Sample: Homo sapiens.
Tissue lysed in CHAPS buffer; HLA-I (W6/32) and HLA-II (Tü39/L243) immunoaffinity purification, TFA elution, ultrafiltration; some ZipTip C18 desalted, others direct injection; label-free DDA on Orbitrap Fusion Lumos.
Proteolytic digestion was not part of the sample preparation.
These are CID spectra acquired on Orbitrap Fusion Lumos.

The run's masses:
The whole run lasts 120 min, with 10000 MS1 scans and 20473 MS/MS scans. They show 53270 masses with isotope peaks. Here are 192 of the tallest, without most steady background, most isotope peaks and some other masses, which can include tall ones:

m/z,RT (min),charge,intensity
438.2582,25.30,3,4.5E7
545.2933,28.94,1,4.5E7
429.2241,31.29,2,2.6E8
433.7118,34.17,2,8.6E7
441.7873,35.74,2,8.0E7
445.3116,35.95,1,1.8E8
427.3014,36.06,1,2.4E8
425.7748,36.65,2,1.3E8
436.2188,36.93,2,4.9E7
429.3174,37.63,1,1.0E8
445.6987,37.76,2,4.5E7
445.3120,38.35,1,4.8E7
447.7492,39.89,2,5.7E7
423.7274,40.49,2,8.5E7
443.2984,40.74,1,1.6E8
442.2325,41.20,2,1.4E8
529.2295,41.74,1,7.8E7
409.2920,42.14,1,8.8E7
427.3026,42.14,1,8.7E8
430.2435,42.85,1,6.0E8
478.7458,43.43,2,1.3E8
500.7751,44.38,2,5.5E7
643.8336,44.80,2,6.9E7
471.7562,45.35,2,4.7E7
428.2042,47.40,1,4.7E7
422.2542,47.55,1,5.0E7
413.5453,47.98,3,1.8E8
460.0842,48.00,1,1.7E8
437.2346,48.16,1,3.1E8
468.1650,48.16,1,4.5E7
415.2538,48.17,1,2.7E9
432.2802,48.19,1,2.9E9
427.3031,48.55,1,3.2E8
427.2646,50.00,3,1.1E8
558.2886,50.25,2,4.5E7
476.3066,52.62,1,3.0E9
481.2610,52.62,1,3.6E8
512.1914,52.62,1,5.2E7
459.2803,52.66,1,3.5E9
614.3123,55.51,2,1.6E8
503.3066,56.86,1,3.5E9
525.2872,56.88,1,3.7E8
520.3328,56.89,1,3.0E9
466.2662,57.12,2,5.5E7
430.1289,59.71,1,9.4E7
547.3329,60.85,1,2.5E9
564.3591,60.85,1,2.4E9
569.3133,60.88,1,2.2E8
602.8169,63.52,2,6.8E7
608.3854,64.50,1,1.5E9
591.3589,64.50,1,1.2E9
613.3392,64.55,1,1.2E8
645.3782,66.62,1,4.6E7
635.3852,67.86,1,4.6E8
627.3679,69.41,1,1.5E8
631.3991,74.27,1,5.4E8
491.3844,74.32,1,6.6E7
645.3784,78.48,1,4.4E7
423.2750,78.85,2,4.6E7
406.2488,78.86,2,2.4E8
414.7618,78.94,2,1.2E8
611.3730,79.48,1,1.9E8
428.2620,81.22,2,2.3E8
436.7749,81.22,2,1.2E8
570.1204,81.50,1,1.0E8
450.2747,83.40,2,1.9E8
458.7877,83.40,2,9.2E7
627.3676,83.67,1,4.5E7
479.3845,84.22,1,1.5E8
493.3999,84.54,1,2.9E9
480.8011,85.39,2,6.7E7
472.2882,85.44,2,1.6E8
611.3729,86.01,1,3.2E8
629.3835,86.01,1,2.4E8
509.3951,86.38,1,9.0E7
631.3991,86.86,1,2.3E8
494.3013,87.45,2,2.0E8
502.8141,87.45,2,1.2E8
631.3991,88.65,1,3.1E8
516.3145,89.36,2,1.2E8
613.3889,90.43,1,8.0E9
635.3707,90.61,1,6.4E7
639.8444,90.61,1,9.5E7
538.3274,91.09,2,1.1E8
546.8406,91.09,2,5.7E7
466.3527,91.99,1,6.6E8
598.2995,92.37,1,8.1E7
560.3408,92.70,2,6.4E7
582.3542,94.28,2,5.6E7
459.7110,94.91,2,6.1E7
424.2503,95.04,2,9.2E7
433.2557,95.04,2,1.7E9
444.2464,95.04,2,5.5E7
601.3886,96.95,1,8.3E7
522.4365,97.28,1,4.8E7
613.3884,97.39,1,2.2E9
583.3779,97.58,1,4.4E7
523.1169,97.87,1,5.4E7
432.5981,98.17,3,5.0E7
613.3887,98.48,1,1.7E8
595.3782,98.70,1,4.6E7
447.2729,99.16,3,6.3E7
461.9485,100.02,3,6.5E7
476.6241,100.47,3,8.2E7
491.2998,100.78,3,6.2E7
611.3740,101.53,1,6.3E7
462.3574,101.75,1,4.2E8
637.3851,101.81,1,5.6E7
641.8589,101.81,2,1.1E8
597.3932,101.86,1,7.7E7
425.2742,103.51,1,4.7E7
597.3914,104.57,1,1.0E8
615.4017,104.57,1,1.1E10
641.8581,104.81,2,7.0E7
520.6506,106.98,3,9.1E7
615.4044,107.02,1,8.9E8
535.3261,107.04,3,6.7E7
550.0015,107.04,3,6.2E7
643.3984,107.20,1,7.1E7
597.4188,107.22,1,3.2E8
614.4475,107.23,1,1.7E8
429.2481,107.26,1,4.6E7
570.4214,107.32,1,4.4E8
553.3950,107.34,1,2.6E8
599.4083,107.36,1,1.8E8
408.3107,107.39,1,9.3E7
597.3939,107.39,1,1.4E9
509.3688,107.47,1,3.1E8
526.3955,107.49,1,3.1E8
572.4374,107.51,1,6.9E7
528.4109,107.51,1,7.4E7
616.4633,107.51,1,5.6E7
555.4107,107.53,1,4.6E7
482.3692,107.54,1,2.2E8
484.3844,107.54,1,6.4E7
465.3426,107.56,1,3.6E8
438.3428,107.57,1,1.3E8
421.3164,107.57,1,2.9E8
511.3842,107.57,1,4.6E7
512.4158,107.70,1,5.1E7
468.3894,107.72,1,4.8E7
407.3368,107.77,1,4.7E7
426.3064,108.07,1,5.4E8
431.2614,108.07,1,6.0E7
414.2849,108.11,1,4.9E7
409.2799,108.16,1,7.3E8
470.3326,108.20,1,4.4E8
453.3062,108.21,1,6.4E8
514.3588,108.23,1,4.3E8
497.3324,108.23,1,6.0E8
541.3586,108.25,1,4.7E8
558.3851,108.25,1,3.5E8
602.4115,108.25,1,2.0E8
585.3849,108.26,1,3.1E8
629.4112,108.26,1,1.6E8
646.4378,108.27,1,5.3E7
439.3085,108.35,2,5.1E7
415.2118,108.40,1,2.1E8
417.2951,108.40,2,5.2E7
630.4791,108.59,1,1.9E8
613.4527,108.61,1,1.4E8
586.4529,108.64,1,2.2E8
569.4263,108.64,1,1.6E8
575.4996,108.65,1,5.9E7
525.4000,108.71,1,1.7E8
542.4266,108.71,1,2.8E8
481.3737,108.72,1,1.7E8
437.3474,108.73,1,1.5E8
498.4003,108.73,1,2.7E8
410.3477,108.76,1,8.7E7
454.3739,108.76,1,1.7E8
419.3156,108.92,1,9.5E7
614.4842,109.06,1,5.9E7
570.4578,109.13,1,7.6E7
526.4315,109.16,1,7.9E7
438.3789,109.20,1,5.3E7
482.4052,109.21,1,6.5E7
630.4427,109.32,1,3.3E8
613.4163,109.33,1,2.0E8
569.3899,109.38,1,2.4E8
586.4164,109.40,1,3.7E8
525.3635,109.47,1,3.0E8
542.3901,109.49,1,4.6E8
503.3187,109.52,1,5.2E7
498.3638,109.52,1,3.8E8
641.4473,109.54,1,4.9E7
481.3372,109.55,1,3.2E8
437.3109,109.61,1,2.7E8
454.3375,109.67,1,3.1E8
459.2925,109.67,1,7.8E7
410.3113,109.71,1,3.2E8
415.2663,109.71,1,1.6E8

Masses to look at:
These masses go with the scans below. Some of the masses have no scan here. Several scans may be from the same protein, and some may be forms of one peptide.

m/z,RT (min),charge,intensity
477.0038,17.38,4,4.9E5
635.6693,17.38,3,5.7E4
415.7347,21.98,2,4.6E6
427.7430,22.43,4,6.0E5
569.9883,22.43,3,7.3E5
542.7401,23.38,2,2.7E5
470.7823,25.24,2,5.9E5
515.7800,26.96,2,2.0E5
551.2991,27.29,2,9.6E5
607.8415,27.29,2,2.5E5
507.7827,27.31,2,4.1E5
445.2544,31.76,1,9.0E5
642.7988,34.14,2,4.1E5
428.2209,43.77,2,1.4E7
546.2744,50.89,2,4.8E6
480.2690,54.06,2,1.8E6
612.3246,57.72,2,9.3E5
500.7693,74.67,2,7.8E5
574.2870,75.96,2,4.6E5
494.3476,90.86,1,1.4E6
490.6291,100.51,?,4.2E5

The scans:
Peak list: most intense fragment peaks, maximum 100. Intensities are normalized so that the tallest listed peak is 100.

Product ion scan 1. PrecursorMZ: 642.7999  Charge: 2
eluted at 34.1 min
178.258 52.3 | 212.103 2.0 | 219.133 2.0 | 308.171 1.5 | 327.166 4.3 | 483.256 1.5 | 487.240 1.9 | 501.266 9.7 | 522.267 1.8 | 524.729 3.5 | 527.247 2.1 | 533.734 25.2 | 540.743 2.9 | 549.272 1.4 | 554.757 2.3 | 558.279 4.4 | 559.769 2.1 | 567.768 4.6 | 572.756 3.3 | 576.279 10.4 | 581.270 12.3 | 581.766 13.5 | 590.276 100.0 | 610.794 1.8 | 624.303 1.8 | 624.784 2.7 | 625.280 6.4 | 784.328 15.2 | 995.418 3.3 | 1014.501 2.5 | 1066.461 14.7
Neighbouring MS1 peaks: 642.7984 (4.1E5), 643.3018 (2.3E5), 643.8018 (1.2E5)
Rank 1: VAHVDDM(ox)PNALS, 99%
Peak annotations: {"212.10": "int(PN)", "219.13": "y2", "308.17": "b3", "483.26": "y5-H2O", "501.27": "y5", "522.27": "b5", "524.73": "b10-H2O++", "533.73": "b10++", "581.27": "b11-H2O++", "581.77": "b11-NH3++", "590.28": "b11++", "610.79": "precursor-CH4SO++", "784.33": "b7", "995.42": "b9", "1066.46": "b10"}

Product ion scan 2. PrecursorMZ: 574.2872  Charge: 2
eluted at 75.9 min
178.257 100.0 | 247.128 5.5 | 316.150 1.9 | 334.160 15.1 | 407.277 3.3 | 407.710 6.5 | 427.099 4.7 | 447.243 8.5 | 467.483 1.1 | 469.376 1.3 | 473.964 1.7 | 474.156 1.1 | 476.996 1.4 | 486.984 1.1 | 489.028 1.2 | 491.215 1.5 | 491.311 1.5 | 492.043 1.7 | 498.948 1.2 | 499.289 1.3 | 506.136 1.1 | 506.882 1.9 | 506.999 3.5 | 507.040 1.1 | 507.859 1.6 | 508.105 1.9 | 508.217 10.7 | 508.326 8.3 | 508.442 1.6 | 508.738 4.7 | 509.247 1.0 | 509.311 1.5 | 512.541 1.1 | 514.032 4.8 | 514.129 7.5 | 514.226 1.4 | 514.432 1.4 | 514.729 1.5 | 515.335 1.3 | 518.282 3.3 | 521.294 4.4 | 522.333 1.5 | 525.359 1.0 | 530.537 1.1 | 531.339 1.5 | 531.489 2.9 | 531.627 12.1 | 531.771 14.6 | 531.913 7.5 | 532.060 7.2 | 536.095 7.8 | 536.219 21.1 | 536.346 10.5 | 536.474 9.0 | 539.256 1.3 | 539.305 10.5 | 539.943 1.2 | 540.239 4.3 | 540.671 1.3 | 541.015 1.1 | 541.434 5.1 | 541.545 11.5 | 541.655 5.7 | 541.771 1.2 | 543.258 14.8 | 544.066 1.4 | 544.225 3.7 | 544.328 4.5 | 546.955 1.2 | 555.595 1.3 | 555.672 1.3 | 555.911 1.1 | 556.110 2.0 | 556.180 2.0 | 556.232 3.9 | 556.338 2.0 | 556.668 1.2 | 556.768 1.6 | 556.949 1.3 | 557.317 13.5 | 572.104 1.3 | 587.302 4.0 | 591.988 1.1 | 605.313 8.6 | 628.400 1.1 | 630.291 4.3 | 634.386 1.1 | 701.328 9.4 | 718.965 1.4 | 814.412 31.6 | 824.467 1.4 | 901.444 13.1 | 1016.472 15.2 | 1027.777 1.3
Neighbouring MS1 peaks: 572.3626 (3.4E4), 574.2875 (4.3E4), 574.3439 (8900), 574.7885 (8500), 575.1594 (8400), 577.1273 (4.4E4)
Rank 1: M(ox)PNALSALSDL, 99%
Peak annotations: {"247.13": "y2", "316.15": "y3-H2O", "334.16": "y3", "447.24": "y4", "518.28": "y5", "543.26": "b5", "587.30": "y6-H2O", "605.31": "y6", "630.29": "b6", "701.33": "b7", "814.41": "b8", "901.44": "b9", "1016.47": "b10"}

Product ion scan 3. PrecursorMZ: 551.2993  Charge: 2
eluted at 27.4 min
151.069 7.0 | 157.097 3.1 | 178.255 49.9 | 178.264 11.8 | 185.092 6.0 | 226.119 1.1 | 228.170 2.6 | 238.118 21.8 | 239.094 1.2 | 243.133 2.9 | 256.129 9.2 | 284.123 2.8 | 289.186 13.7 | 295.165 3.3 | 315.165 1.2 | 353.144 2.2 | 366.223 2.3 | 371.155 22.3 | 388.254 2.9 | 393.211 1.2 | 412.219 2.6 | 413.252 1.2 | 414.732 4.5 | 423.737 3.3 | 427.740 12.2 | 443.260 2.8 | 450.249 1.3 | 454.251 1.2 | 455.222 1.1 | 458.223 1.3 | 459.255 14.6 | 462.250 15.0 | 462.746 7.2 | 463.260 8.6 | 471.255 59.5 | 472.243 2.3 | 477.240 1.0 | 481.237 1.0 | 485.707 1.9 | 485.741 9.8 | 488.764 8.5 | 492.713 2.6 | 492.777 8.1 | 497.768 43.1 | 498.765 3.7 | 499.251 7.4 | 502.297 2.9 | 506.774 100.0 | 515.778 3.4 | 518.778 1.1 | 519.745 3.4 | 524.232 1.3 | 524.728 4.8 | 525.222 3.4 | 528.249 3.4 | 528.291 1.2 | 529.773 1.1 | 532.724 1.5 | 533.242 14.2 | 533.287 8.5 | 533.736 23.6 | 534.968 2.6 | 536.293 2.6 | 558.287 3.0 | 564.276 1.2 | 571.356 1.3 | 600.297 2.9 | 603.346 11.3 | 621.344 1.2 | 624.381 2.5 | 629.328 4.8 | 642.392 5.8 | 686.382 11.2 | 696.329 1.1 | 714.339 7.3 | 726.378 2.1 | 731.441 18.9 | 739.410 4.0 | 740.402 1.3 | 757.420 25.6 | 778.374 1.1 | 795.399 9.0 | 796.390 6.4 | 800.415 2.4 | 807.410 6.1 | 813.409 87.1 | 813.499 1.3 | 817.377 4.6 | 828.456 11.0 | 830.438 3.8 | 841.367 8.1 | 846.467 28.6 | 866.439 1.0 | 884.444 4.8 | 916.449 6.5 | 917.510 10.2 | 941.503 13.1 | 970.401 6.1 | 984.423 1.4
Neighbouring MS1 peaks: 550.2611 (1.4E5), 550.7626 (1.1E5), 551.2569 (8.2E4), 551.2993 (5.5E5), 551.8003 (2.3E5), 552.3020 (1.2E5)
Rank 1: SPADKTNVKAA, 99%
Peak annotations: {"157.10": "a2", "185.09": "b2", "228.17": "int(VK)", "238.12": "b3-H2O", "256.13": "b3", "284.12": "int(PAD)", "289.19": "y3", "315.17": "int(ADK)", "353.14": "b4-H2O", "366.22": "y7++", "371.16": "b4", "388.25": "y4", "412.22": "int(PADK)", "413.25": "int(NVKA)", "414.73": "y8-H2O++", "423.74": "y8++", "443.26": "int(KTNV)", "450.25": "y9-H2O++", "459.26": "y9++", "462.25": "b9-H2O++", "462.75": "b9-NH3++", "471.26": "b9++", "481.24": "b5-H2O", "497.77": "b10-H2O++", "499.25": "b5", "502.30": "y5", "506.77": "b10++", "600.30": "b6", "603.35": "y6", "696.33": "b7-H2O", "714.34": "b7", "731.44": "y7", "795.40": "b8-H2O", "813.41": "b8", "828.46": "y8-H2O", "846.47": "y8", "917.51": "y9", "941.50": "b9"}

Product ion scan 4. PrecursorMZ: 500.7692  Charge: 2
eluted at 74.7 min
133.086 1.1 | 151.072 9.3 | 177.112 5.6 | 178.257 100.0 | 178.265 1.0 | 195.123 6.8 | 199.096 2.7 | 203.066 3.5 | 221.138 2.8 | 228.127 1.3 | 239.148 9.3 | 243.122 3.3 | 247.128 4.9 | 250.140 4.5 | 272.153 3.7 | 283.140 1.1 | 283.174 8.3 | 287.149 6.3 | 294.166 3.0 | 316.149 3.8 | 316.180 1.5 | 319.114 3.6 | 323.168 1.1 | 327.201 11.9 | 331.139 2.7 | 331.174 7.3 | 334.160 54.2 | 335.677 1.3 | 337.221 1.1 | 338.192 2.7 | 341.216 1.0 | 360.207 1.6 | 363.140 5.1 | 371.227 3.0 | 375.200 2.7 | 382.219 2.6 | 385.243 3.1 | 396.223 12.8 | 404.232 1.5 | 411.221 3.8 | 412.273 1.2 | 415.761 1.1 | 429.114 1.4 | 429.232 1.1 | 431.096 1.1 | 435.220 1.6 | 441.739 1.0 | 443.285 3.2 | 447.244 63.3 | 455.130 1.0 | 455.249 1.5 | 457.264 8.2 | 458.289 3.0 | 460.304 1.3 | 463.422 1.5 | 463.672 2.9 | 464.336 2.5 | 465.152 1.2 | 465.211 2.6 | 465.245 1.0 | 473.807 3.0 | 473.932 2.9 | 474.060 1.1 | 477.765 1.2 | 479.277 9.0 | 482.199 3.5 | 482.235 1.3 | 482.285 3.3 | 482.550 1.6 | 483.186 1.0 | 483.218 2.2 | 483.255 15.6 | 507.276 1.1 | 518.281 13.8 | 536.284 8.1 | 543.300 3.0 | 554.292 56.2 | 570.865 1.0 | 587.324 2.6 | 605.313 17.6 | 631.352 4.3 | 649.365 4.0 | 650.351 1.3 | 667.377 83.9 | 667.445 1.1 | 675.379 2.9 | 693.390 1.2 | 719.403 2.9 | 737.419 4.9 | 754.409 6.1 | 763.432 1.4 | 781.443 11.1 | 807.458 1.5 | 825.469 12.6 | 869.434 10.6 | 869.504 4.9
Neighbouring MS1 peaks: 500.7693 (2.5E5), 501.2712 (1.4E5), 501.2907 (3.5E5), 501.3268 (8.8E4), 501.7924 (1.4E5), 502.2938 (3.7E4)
Relative to scan 2, this peptide measures about 147.04 Da lighter. Recurring here: that scan's y2, y3, y4, y5 and y6. Moved by the same mass: that scan's b5 to 396.22 (b4 here), b6 to 483.26 (b5 here), b7 to 554.29 (b6 here), b8 to 667.38 (b7 here), b9 to 754.41 (b8 here).
Rank 1: PNALSALSDL, 99%
Peak annotations: {"203.07": "int(SD)", "247.13": "y2", "283.14": "b3", "316.15": "y3-H2O", "334.16": "y3", "385.24": "int(LSAL)", "396.22": "b4", "429.23": "y4-H2O", "447.24": "y4", "465.25": "b5-H2O", "483.26": "b5", "518.28": "y5", "536.28": "b6-H2O", "554.29": "b6", "605.31": "y6", "649.37": "b7-H2O", "650.35": "b7-NH3", "667.38": "b7", "754.41": "b8", "869.43": "b9"}

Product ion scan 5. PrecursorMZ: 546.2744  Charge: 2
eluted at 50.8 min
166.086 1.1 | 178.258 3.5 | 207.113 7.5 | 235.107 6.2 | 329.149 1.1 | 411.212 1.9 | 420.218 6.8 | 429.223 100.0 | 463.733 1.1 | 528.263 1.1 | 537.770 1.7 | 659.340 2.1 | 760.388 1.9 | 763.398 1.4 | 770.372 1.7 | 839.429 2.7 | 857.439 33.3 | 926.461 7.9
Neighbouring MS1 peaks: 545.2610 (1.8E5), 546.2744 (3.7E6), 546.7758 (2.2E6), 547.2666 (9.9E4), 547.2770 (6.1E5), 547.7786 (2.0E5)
Rank 1: SFPTTKTYF, 99%
Peak annotations: {"166.09": "y1", "207.11": "a2", "235.11": "b2", "329.15": "y2", "420.22": "y7-H2O++", "429.22": "y7++", "463.73": "b8++", "659.34": "y5", "760.39": "y6", "763.40": "b7", "839.43": "y7-H2O", "857.44": "y7", "926.46": "b8"}

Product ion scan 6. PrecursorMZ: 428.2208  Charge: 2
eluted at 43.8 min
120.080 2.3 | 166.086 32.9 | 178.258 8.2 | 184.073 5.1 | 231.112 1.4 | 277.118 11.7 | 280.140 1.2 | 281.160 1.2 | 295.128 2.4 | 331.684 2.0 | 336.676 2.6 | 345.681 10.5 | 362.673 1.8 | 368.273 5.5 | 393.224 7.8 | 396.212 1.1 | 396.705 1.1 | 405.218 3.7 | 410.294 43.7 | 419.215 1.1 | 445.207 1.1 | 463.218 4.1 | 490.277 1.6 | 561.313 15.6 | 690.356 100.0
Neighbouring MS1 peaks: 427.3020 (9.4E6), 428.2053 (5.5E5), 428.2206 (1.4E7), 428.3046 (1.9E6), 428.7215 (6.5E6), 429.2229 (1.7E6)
Rank 1: AAHLPAEF, 99%
Peak annotations: {"120.08": "immonium F", "166.09": "y1", "277.12": "y2-H2O", "280.14": "b3", "281.16": "b6++", "295.13": "y2", "336.68": "b7-H2O++", "345.68": "b7++", "393.22": "b4", "419.22": "precursor-H2O++", "445.21": "y4-H2O", "463.22": "y4", "490.28": "b5", "561.31": "b6", "690.36": "b7"}

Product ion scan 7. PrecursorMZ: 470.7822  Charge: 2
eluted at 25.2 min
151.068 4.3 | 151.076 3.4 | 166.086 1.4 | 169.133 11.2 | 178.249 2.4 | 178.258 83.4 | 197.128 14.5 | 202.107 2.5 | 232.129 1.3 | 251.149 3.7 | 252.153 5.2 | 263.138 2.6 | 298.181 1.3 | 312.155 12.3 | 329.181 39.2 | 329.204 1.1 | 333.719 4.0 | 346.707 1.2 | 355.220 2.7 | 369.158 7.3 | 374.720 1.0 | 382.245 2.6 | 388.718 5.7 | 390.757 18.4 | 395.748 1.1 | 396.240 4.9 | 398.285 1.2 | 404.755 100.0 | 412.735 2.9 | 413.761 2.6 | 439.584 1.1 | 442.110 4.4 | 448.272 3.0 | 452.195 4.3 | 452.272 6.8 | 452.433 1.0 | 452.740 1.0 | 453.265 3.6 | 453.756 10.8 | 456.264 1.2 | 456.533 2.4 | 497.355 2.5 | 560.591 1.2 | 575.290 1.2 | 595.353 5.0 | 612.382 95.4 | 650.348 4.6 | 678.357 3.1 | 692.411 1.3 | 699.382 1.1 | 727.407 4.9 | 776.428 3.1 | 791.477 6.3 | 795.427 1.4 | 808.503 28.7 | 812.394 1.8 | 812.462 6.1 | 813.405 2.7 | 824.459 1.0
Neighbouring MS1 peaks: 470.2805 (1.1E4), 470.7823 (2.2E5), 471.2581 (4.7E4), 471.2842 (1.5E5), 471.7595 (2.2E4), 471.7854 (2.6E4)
Rank 1: KLRVDPVN, 99%
Peak annotations: {"169.13": "int(PV-CO)", "197.13": "int(PV)", "232.13": "y2", "298.18": "b5-NH3++", "312.16": "y3-NH3", "329.18": "y3", "346.71": "b6-NH3++", "355.22": "b6++", "395.75": "b7-H2O++", "396.24": "b7-NH3++", "398.29": "b3", "404.76": "b7++", "497.36": "b4", "595.35": "b5-NH3", "612.38": "b5", "692.41": "b6-NH3", "699.38": "y6", "791.48": "b7-NH3", "808.50": "b7", "812.46": "y7"}

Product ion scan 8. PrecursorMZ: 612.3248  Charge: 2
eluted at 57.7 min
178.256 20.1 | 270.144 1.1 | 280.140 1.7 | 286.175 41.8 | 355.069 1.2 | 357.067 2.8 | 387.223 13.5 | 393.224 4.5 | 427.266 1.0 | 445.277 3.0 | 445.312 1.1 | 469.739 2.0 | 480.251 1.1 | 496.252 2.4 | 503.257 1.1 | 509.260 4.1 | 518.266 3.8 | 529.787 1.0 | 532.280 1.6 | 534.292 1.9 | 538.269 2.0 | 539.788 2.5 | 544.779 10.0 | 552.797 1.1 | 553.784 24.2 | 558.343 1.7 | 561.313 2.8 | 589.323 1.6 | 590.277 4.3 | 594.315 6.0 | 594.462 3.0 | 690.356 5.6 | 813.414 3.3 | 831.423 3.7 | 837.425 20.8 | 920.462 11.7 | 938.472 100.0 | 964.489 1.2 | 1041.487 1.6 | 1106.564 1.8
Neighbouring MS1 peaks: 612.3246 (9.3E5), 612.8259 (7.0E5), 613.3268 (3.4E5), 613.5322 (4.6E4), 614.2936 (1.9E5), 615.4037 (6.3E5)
Relative to scan 6, the neutral mass is about 368.21 Da heavier. Recurring here: that scan's b3, b4, b6 and b7. Moved by the same mass: scan 6's y1 to 534.29 (y5 here), y4 to 831.42 (y8 here).
Rank 1: AAHLPAEFTPAV, 99%
Peak annotations: {"270.14": "int(TPA)", "280.14": "b3", "286.18": "y3", "387.22": "y4", "393.22": "b4", "469.74": "b9++", "509.26": "b10-H2O++", "518.27": "b10++", "532.28": "y10-H2O++", "534.29": "y5", "544.78": "b11-H2O++", "553.78": "b11++", "561.31": "b6", "690.36": "b7", "813.41": "y8-H2O", "831.42": "y8", "837.43": "b8", "920.46": "b9-H2O", "938.47": "b9", "1106.56": "b11"}

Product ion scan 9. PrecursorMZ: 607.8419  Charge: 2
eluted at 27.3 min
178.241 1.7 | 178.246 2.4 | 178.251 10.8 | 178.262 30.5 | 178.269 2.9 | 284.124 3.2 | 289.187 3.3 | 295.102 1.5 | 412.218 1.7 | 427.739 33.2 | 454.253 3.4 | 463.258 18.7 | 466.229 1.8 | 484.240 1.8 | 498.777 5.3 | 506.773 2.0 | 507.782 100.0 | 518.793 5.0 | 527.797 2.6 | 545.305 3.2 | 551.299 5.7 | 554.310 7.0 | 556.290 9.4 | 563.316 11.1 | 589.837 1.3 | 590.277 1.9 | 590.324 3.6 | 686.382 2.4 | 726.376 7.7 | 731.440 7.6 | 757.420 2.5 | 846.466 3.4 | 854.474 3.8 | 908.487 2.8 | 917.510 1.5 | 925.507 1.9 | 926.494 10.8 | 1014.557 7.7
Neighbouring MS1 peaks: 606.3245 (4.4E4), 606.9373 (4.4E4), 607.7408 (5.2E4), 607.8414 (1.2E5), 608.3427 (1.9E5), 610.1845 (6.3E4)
Compared with scan 3, this peptide measures about 113.09 Da heavier. Shared peaks include that scan's y3, y7, y8 and y9. Shifted by that mass, divided by the ion's charge: scan 3's b4 to 484.24 (b5 here), b8 to 926.49 (b9 here), b9++ to 527.80 (b10++ here), b10++ to 563.32 (b11++ here).
Rank 1: LSPADKTNVKAA, 99%
Peak annotations: {"284.12": "int(PAD)", "289.19": "y3", "412.22": "int(PADK)", "466.23": "b5-H2O", "484.24": "b5", "498.78": "y10-H2O++", "507.78": "y10++", "518.79": "b10-H2O++", "527.80": "b10++", "551.30": "y11++", "554.31": "b11-H2O++", "563.32": "b11++", "731.44": "y7", "846.47": "y8", "908.49": "b9-H2O", "917.51": "y9", "926.49": "b9", "1014.56": "y10"}

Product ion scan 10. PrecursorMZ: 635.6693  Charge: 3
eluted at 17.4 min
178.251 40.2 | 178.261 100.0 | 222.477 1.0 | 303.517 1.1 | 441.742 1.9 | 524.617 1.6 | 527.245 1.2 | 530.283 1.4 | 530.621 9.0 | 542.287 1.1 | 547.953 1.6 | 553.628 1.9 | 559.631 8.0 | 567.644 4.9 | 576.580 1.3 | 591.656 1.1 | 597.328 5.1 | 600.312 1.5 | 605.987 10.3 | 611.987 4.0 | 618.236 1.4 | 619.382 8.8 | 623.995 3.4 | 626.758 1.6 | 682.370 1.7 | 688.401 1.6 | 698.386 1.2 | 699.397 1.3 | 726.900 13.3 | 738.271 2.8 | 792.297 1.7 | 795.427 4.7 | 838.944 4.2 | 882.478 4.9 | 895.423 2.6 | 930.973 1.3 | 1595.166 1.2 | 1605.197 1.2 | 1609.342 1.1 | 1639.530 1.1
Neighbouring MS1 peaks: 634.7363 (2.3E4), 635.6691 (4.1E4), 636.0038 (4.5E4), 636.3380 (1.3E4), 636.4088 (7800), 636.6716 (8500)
Rank 1: DLSHGSAQVKGHGKKVADA, 90%
Peak annotations: {"441.74": "y9++", "530.62": "y16+++", "559.63": "y17+++", "597.33": "y18+++", "688.40": "y7", "698.39": "y14++", "726.90": "y15++", "795.43": "y16++", "838.94": "y17++", "882.48": "y9", "895.42": "b9"}

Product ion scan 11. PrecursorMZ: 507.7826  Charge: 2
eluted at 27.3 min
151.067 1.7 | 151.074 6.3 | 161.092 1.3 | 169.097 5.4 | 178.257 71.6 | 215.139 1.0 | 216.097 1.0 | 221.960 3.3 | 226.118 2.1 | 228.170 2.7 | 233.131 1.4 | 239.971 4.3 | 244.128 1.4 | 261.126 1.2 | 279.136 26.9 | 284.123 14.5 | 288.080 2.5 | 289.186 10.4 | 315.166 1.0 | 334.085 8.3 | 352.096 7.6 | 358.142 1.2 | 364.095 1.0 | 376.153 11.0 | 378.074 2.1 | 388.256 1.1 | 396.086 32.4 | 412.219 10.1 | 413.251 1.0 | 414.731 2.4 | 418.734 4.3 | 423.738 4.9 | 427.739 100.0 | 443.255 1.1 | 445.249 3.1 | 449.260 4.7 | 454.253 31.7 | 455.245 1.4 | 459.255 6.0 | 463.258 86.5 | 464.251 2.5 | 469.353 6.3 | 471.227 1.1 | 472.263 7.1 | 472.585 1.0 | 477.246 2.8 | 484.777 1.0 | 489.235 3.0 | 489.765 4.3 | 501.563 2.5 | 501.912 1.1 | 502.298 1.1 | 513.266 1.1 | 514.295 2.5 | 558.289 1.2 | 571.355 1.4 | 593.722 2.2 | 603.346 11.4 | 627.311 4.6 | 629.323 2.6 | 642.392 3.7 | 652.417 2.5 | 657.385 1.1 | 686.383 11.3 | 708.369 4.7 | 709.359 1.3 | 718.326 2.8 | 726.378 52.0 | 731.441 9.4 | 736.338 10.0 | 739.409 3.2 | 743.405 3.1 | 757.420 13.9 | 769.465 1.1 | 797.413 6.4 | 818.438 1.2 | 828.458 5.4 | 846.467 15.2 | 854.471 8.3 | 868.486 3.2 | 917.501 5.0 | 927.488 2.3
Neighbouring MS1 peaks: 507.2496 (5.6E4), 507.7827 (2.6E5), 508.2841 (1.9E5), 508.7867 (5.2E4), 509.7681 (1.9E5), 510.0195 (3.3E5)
Against scan 3, this peptide measures about 87.03 Da lighter. The peaks in common include that scan's y4, y5, y6, y7, y8, y8++, y9 and y9++. Moved by the same mass: that scan's b3 to 169.10 (b2 here), b4 to 284.12 (b3 here), b5 to 412.22 (b4 here), b6 to 513.27 (b5 here), b7 to 627.31 (b6 here).
Rank 1: PADKTNVKAA, 99%
Peak annotations: {"161.09": "y2", "169.10": "b2", "216.10": "int(TN)", "228.17": "int(VK)", "244.13": "int(DK)", "284.12": "b3", "289.19": "y3", "315.17": "int(ADK)", "388.26": "y4", "412.22": "b4", "413.25": "int(NVKA)", "414.73": "y8-H2O++", "418.73": "b8-H2O++", "423.74": "y8++", "427.74": "b8++", "454.25": "b9-H2O++", "459.26": "y9++", "463.26": "b9++", "502.30": "y5", "513.27": "b5", "603.35": "y6", "627.31": "b6", "708.37": "b7-H2O", "726.38": "b7", "731.44": "y7", "828.46": "y8-H2O", "846.47": "y8", "854.47": "b8", "917.50": "y9"}

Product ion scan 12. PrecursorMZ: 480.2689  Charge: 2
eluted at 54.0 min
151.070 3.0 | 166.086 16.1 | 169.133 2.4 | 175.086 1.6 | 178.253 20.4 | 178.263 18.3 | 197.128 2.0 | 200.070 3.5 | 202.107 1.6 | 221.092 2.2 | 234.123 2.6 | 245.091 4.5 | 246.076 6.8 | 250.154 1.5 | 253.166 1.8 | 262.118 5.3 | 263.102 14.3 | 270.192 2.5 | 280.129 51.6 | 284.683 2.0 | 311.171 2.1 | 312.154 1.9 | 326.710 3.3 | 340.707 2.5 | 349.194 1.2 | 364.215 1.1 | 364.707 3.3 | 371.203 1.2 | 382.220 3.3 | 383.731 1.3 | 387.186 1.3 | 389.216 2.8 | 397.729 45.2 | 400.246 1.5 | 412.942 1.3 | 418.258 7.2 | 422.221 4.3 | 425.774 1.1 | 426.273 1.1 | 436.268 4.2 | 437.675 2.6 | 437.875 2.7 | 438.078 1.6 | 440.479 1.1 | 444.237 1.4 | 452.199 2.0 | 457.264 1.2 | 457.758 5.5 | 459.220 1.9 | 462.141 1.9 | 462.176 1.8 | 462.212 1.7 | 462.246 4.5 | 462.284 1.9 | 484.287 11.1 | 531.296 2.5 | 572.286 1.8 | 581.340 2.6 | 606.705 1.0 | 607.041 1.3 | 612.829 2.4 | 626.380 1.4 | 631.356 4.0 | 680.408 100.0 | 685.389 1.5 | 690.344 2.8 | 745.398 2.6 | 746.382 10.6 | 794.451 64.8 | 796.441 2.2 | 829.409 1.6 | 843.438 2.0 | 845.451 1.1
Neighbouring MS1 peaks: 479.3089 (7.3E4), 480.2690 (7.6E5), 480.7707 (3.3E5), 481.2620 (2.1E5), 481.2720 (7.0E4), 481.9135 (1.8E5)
Rank 1: LRVDPVNF, 99%
Peak annotations: {"166.09": "y1", "169.13": "int(PV-CO)", "197.13": "int(PV)", "253.17": "b2-NH3", "262.12": "y2-H2O", "263.10": "y2-NH3", "270.19": "b2", "280.13": "y2", "311.17": "int(PVN)", "312.15": "int(VDP)", "340.71": "b6++", "371.20": "int(RVD)", "389.22": "b7-NH3++", "397.73": "b7++", "459.22": "y4-NH3", "484.29": "b4", "581.34": "b5", "680.41": "b6", "690.34": "y6", "794.45": "b7"}

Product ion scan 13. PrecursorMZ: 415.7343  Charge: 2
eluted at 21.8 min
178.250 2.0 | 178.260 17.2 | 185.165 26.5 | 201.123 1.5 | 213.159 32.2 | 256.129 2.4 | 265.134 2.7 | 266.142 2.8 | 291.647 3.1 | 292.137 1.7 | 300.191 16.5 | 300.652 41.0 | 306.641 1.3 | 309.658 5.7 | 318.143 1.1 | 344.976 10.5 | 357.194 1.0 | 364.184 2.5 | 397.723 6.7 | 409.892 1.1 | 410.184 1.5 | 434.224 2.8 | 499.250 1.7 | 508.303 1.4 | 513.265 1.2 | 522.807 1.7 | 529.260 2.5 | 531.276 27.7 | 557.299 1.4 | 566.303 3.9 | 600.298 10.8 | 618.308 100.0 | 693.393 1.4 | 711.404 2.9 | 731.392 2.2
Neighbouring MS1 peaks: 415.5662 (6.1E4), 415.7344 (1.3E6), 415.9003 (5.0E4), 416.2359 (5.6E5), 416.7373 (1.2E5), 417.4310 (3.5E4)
Rank 1: VLSPADKT, 99%
Peak annotations: {"185.17": "a2", "201.12": "int(LS)", "213.16": "b2", "256.13": "int(SPA)", "266.14": "y5++", "300.19": "b3", "300.65": "y6-H2O++", "309.66": "y6++", "357.19": "y7-H2O++", "434.22": "y4", "513.27": "y5-H2O", "531.28": "y5", "600.30": "y6-H2O", "618.31": "y6", "693.39": "b7-H2O", "711.40": "b7", "731.39": "y7"}

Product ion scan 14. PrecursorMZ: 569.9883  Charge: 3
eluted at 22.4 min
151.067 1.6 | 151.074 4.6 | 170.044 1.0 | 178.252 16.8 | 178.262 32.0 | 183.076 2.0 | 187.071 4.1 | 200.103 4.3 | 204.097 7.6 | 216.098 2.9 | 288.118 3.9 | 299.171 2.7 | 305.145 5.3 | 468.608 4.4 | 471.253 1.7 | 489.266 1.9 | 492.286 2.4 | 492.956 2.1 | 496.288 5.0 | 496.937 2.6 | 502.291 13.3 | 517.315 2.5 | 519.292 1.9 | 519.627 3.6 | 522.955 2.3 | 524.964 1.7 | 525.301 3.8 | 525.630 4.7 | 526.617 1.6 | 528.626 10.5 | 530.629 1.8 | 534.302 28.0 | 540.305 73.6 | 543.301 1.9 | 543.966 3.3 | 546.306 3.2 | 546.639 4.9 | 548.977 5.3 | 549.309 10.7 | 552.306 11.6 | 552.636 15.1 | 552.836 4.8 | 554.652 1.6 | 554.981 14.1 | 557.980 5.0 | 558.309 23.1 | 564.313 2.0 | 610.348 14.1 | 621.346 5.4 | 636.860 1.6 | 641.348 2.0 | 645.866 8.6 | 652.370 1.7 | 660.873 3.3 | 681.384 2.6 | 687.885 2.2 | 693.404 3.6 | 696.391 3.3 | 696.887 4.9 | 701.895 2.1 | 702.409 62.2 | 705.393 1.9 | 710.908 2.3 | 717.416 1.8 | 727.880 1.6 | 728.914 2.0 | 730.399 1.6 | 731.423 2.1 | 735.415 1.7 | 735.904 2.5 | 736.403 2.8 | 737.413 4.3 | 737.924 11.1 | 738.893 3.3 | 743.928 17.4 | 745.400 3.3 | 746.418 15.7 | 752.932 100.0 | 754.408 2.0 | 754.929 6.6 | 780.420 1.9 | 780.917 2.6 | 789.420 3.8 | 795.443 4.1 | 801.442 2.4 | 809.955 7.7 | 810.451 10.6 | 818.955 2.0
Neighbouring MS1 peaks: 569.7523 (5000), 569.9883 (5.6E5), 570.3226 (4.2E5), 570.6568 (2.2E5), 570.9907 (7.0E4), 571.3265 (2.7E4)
Rank 1: AQVKGHGKKVADALTNA, 99%
Peak annotations: {"183.08": "b2-NH3", "187.07": "y2-NH3", "200.10": "b2", "204.10": "y2", "216.10": "int(TN)", "288.12": "y3-NH3", "299.17": "b3", "305.15": "y3", "471.25": "y5-H2O", "489.27": "y5", "517.32": "b10++", "546.31": "y16+++", "546.64": "y16+++ 13C", "552.84": "b11++", "564.31": "precursor-NH3+++", "610.35": "b12++", "621.35": "b6", "636.86": "b13-H2O++", "641.35": "y13++", "645.87": "b13++", "693.40": "b14-H2O++", "696.39": "y14-H2O++", "696.89": "y14-NH3++", "702.41": "b14++", "705.39": "y14++", "743.93": "b15-H2O++", "746.42": "y15-NH3++", "752.93": "b15++", "754.93": "y15++", "801.44": "b16-NH3++", "809.96": "b16++", "810.45": "y16-NH3++", "818.96": "y16++"}

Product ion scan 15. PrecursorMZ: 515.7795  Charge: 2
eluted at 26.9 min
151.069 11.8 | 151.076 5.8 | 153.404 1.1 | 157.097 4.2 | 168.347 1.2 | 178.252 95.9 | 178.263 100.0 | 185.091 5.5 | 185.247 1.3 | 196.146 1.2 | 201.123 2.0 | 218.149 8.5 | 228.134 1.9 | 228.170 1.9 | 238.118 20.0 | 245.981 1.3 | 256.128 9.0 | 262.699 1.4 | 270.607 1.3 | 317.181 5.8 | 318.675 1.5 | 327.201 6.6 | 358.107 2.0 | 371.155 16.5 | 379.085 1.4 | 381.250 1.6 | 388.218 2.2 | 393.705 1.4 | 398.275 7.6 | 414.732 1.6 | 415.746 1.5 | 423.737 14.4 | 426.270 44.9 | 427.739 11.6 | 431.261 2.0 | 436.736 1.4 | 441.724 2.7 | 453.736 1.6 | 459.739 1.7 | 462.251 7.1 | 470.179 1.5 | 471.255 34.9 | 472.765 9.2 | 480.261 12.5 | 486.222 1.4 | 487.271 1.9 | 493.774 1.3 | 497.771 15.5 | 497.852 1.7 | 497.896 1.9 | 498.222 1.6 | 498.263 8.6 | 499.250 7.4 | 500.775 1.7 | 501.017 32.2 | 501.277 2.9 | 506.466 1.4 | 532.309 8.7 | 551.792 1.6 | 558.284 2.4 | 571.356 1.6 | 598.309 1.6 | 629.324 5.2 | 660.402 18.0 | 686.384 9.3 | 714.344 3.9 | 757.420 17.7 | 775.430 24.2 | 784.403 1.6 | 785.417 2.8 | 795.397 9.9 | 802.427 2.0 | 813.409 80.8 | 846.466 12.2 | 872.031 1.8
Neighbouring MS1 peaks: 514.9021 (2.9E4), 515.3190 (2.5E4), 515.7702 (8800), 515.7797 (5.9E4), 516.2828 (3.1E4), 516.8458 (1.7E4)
Relative to scan 3, this peptide measures about 71.04 Da lighter. The peaks in common include that scan's b2, b3, b4, b5, b7, b8 and b9++. Moved by the same mass: that scan's y3 to 218.15 (y2 here), y5 to 431.26 (y4 here), y6 to 532.31 (y5 here), y7 to 660.40 (y6 here), y8 to 775.43 (y7 here).
Rank 1: SPADKTNVKA, 99%
Peak annotations: {"157.10": "a2", "185.09": "b2", "201.12": "y2-NH3", "218.15": "y2", "228.13": "a3", "228.17": "int(VK)", "238.12": "b3-H2O", "256.13": "b3", "371.16": "b4", "388.22": "y7++", "414.73": "y8-H2O++", "423.74": "y8++", "431.26": "y4", "462.25": "b9-H2O++", "471.26": "b9++", "499.25": "b5", "532.31": "y5", "660.40": "y6", "714.34": "b7", "757.42": "y7-H2O", "775.43": "y7", "785.42": "a8", "795.40": "b8-H2O", "813.41": "b8", "846.47": "y8"}

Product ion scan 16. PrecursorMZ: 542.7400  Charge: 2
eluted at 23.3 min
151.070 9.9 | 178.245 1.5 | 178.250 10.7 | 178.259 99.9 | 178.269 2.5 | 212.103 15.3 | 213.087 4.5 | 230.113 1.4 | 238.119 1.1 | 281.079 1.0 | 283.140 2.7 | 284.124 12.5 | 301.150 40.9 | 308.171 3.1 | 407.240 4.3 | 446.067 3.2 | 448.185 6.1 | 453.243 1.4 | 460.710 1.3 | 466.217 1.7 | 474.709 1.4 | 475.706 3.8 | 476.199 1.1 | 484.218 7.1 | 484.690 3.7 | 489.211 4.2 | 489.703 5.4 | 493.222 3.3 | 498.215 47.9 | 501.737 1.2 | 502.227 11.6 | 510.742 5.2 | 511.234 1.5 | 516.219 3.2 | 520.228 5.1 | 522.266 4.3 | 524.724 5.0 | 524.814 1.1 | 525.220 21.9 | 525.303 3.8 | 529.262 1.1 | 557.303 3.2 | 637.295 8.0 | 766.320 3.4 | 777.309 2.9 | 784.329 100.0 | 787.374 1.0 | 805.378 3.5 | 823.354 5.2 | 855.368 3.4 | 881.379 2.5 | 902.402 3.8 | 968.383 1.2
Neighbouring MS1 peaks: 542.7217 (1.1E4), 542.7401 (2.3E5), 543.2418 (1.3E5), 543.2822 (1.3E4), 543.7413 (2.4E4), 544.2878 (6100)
Against scan 1, the neutral mass is about 200.12 Da lighter. Shared peaks include that scan's b3, b5 and b7. Shifted by that mass: that scan's y5 to 301.15 (y3 here).
Rank 1: VAHVDDM(ox)PNA, 99%
Peak annotations: {"212.10": "int(PN)", "283.14": "y3-H2O", "284.12": "y3-NH3", "301.15": "y3", "308.17": "b3", "407.24": "b4", "448.19": "y4", "484.69": "y9-NH3++", "489.21": "b9-H2O++", "489.70": "b9-NH3++", "498.22": "b9++", "510.74": "precursor-CH4SO++", "522.27": "b5", "637.30": "b6", "766.32": "b7-H2O", "777.31": "y7", "784.33": "b7", "881.38": "b8", "968.38": "y9-NH3"}

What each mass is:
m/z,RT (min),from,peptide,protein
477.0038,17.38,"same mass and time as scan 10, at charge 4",DLSHGSAQVKGHGKKVADA,HBA1 (or a close relative)
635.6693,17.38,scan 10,DLSHGSAQVKGHGKKVADA,HBA1 (or a close relative)
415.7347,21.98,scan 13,VLSPADKT,HBA1 (or a close relative)
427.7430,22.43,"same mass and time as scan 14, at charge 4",AQVKGHGKKVADALTNA,HBA1 (or a close relative)
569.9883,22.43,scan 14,AQVKGHGKKVADALTNA,HBA1 (or a close relative)
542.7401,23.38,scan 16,VAHVDDM(ox)PNA,HBA1 (or a close relative)
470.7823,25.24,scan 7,KLRVDPVN,HBA1 (or a close relative)
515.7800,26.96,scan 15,SPADKTNVKA,HBA1 (or a close relative)
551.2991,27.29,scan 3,SPADKTNVKAA,HBA1 (or a close relative)
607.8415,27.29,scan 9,LSPADKTNVKAA,HBA1 (or a close relative)
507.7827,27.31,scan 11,PADKTNVKAA,HBA1 (or a close relative)
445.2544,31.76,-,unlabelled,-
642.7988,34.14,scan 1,VAHVDDM(ox)PNALS,HBA1 (or a close relative)
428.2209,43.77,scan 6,AAHLPAEF,HBA1 (or a close relative)
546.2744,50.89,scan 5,SFPTTKTYF,HBA1 (or a close relative)
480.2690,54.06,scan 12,LRVDPVNF,HBA1 (or a close relative)
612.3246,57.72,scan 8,AAHLPAEFTPAV,HBA1 (or a close relative)
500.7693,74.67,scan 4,PNALSALSDL,HBA1 (or a close relative)
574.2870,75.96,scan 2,M(ox)PNALSALSDL,HBA1 (or a close relative)
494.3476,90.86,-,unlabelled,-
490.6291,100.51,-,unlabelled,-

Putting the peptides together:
- Scans 1, 2, 3, 4, 5, 6, 7, 8, 9, 10, 11, 12, 13, 14, 15 and 16: 16 peptides of Hemoglobin subunit alpha (HBA1, P69905). These scans cover residues 2-14, 36-44, 48-87, 91-99 and 111-122 of its 142 residues. 1 of the peptides could also come from a close relative.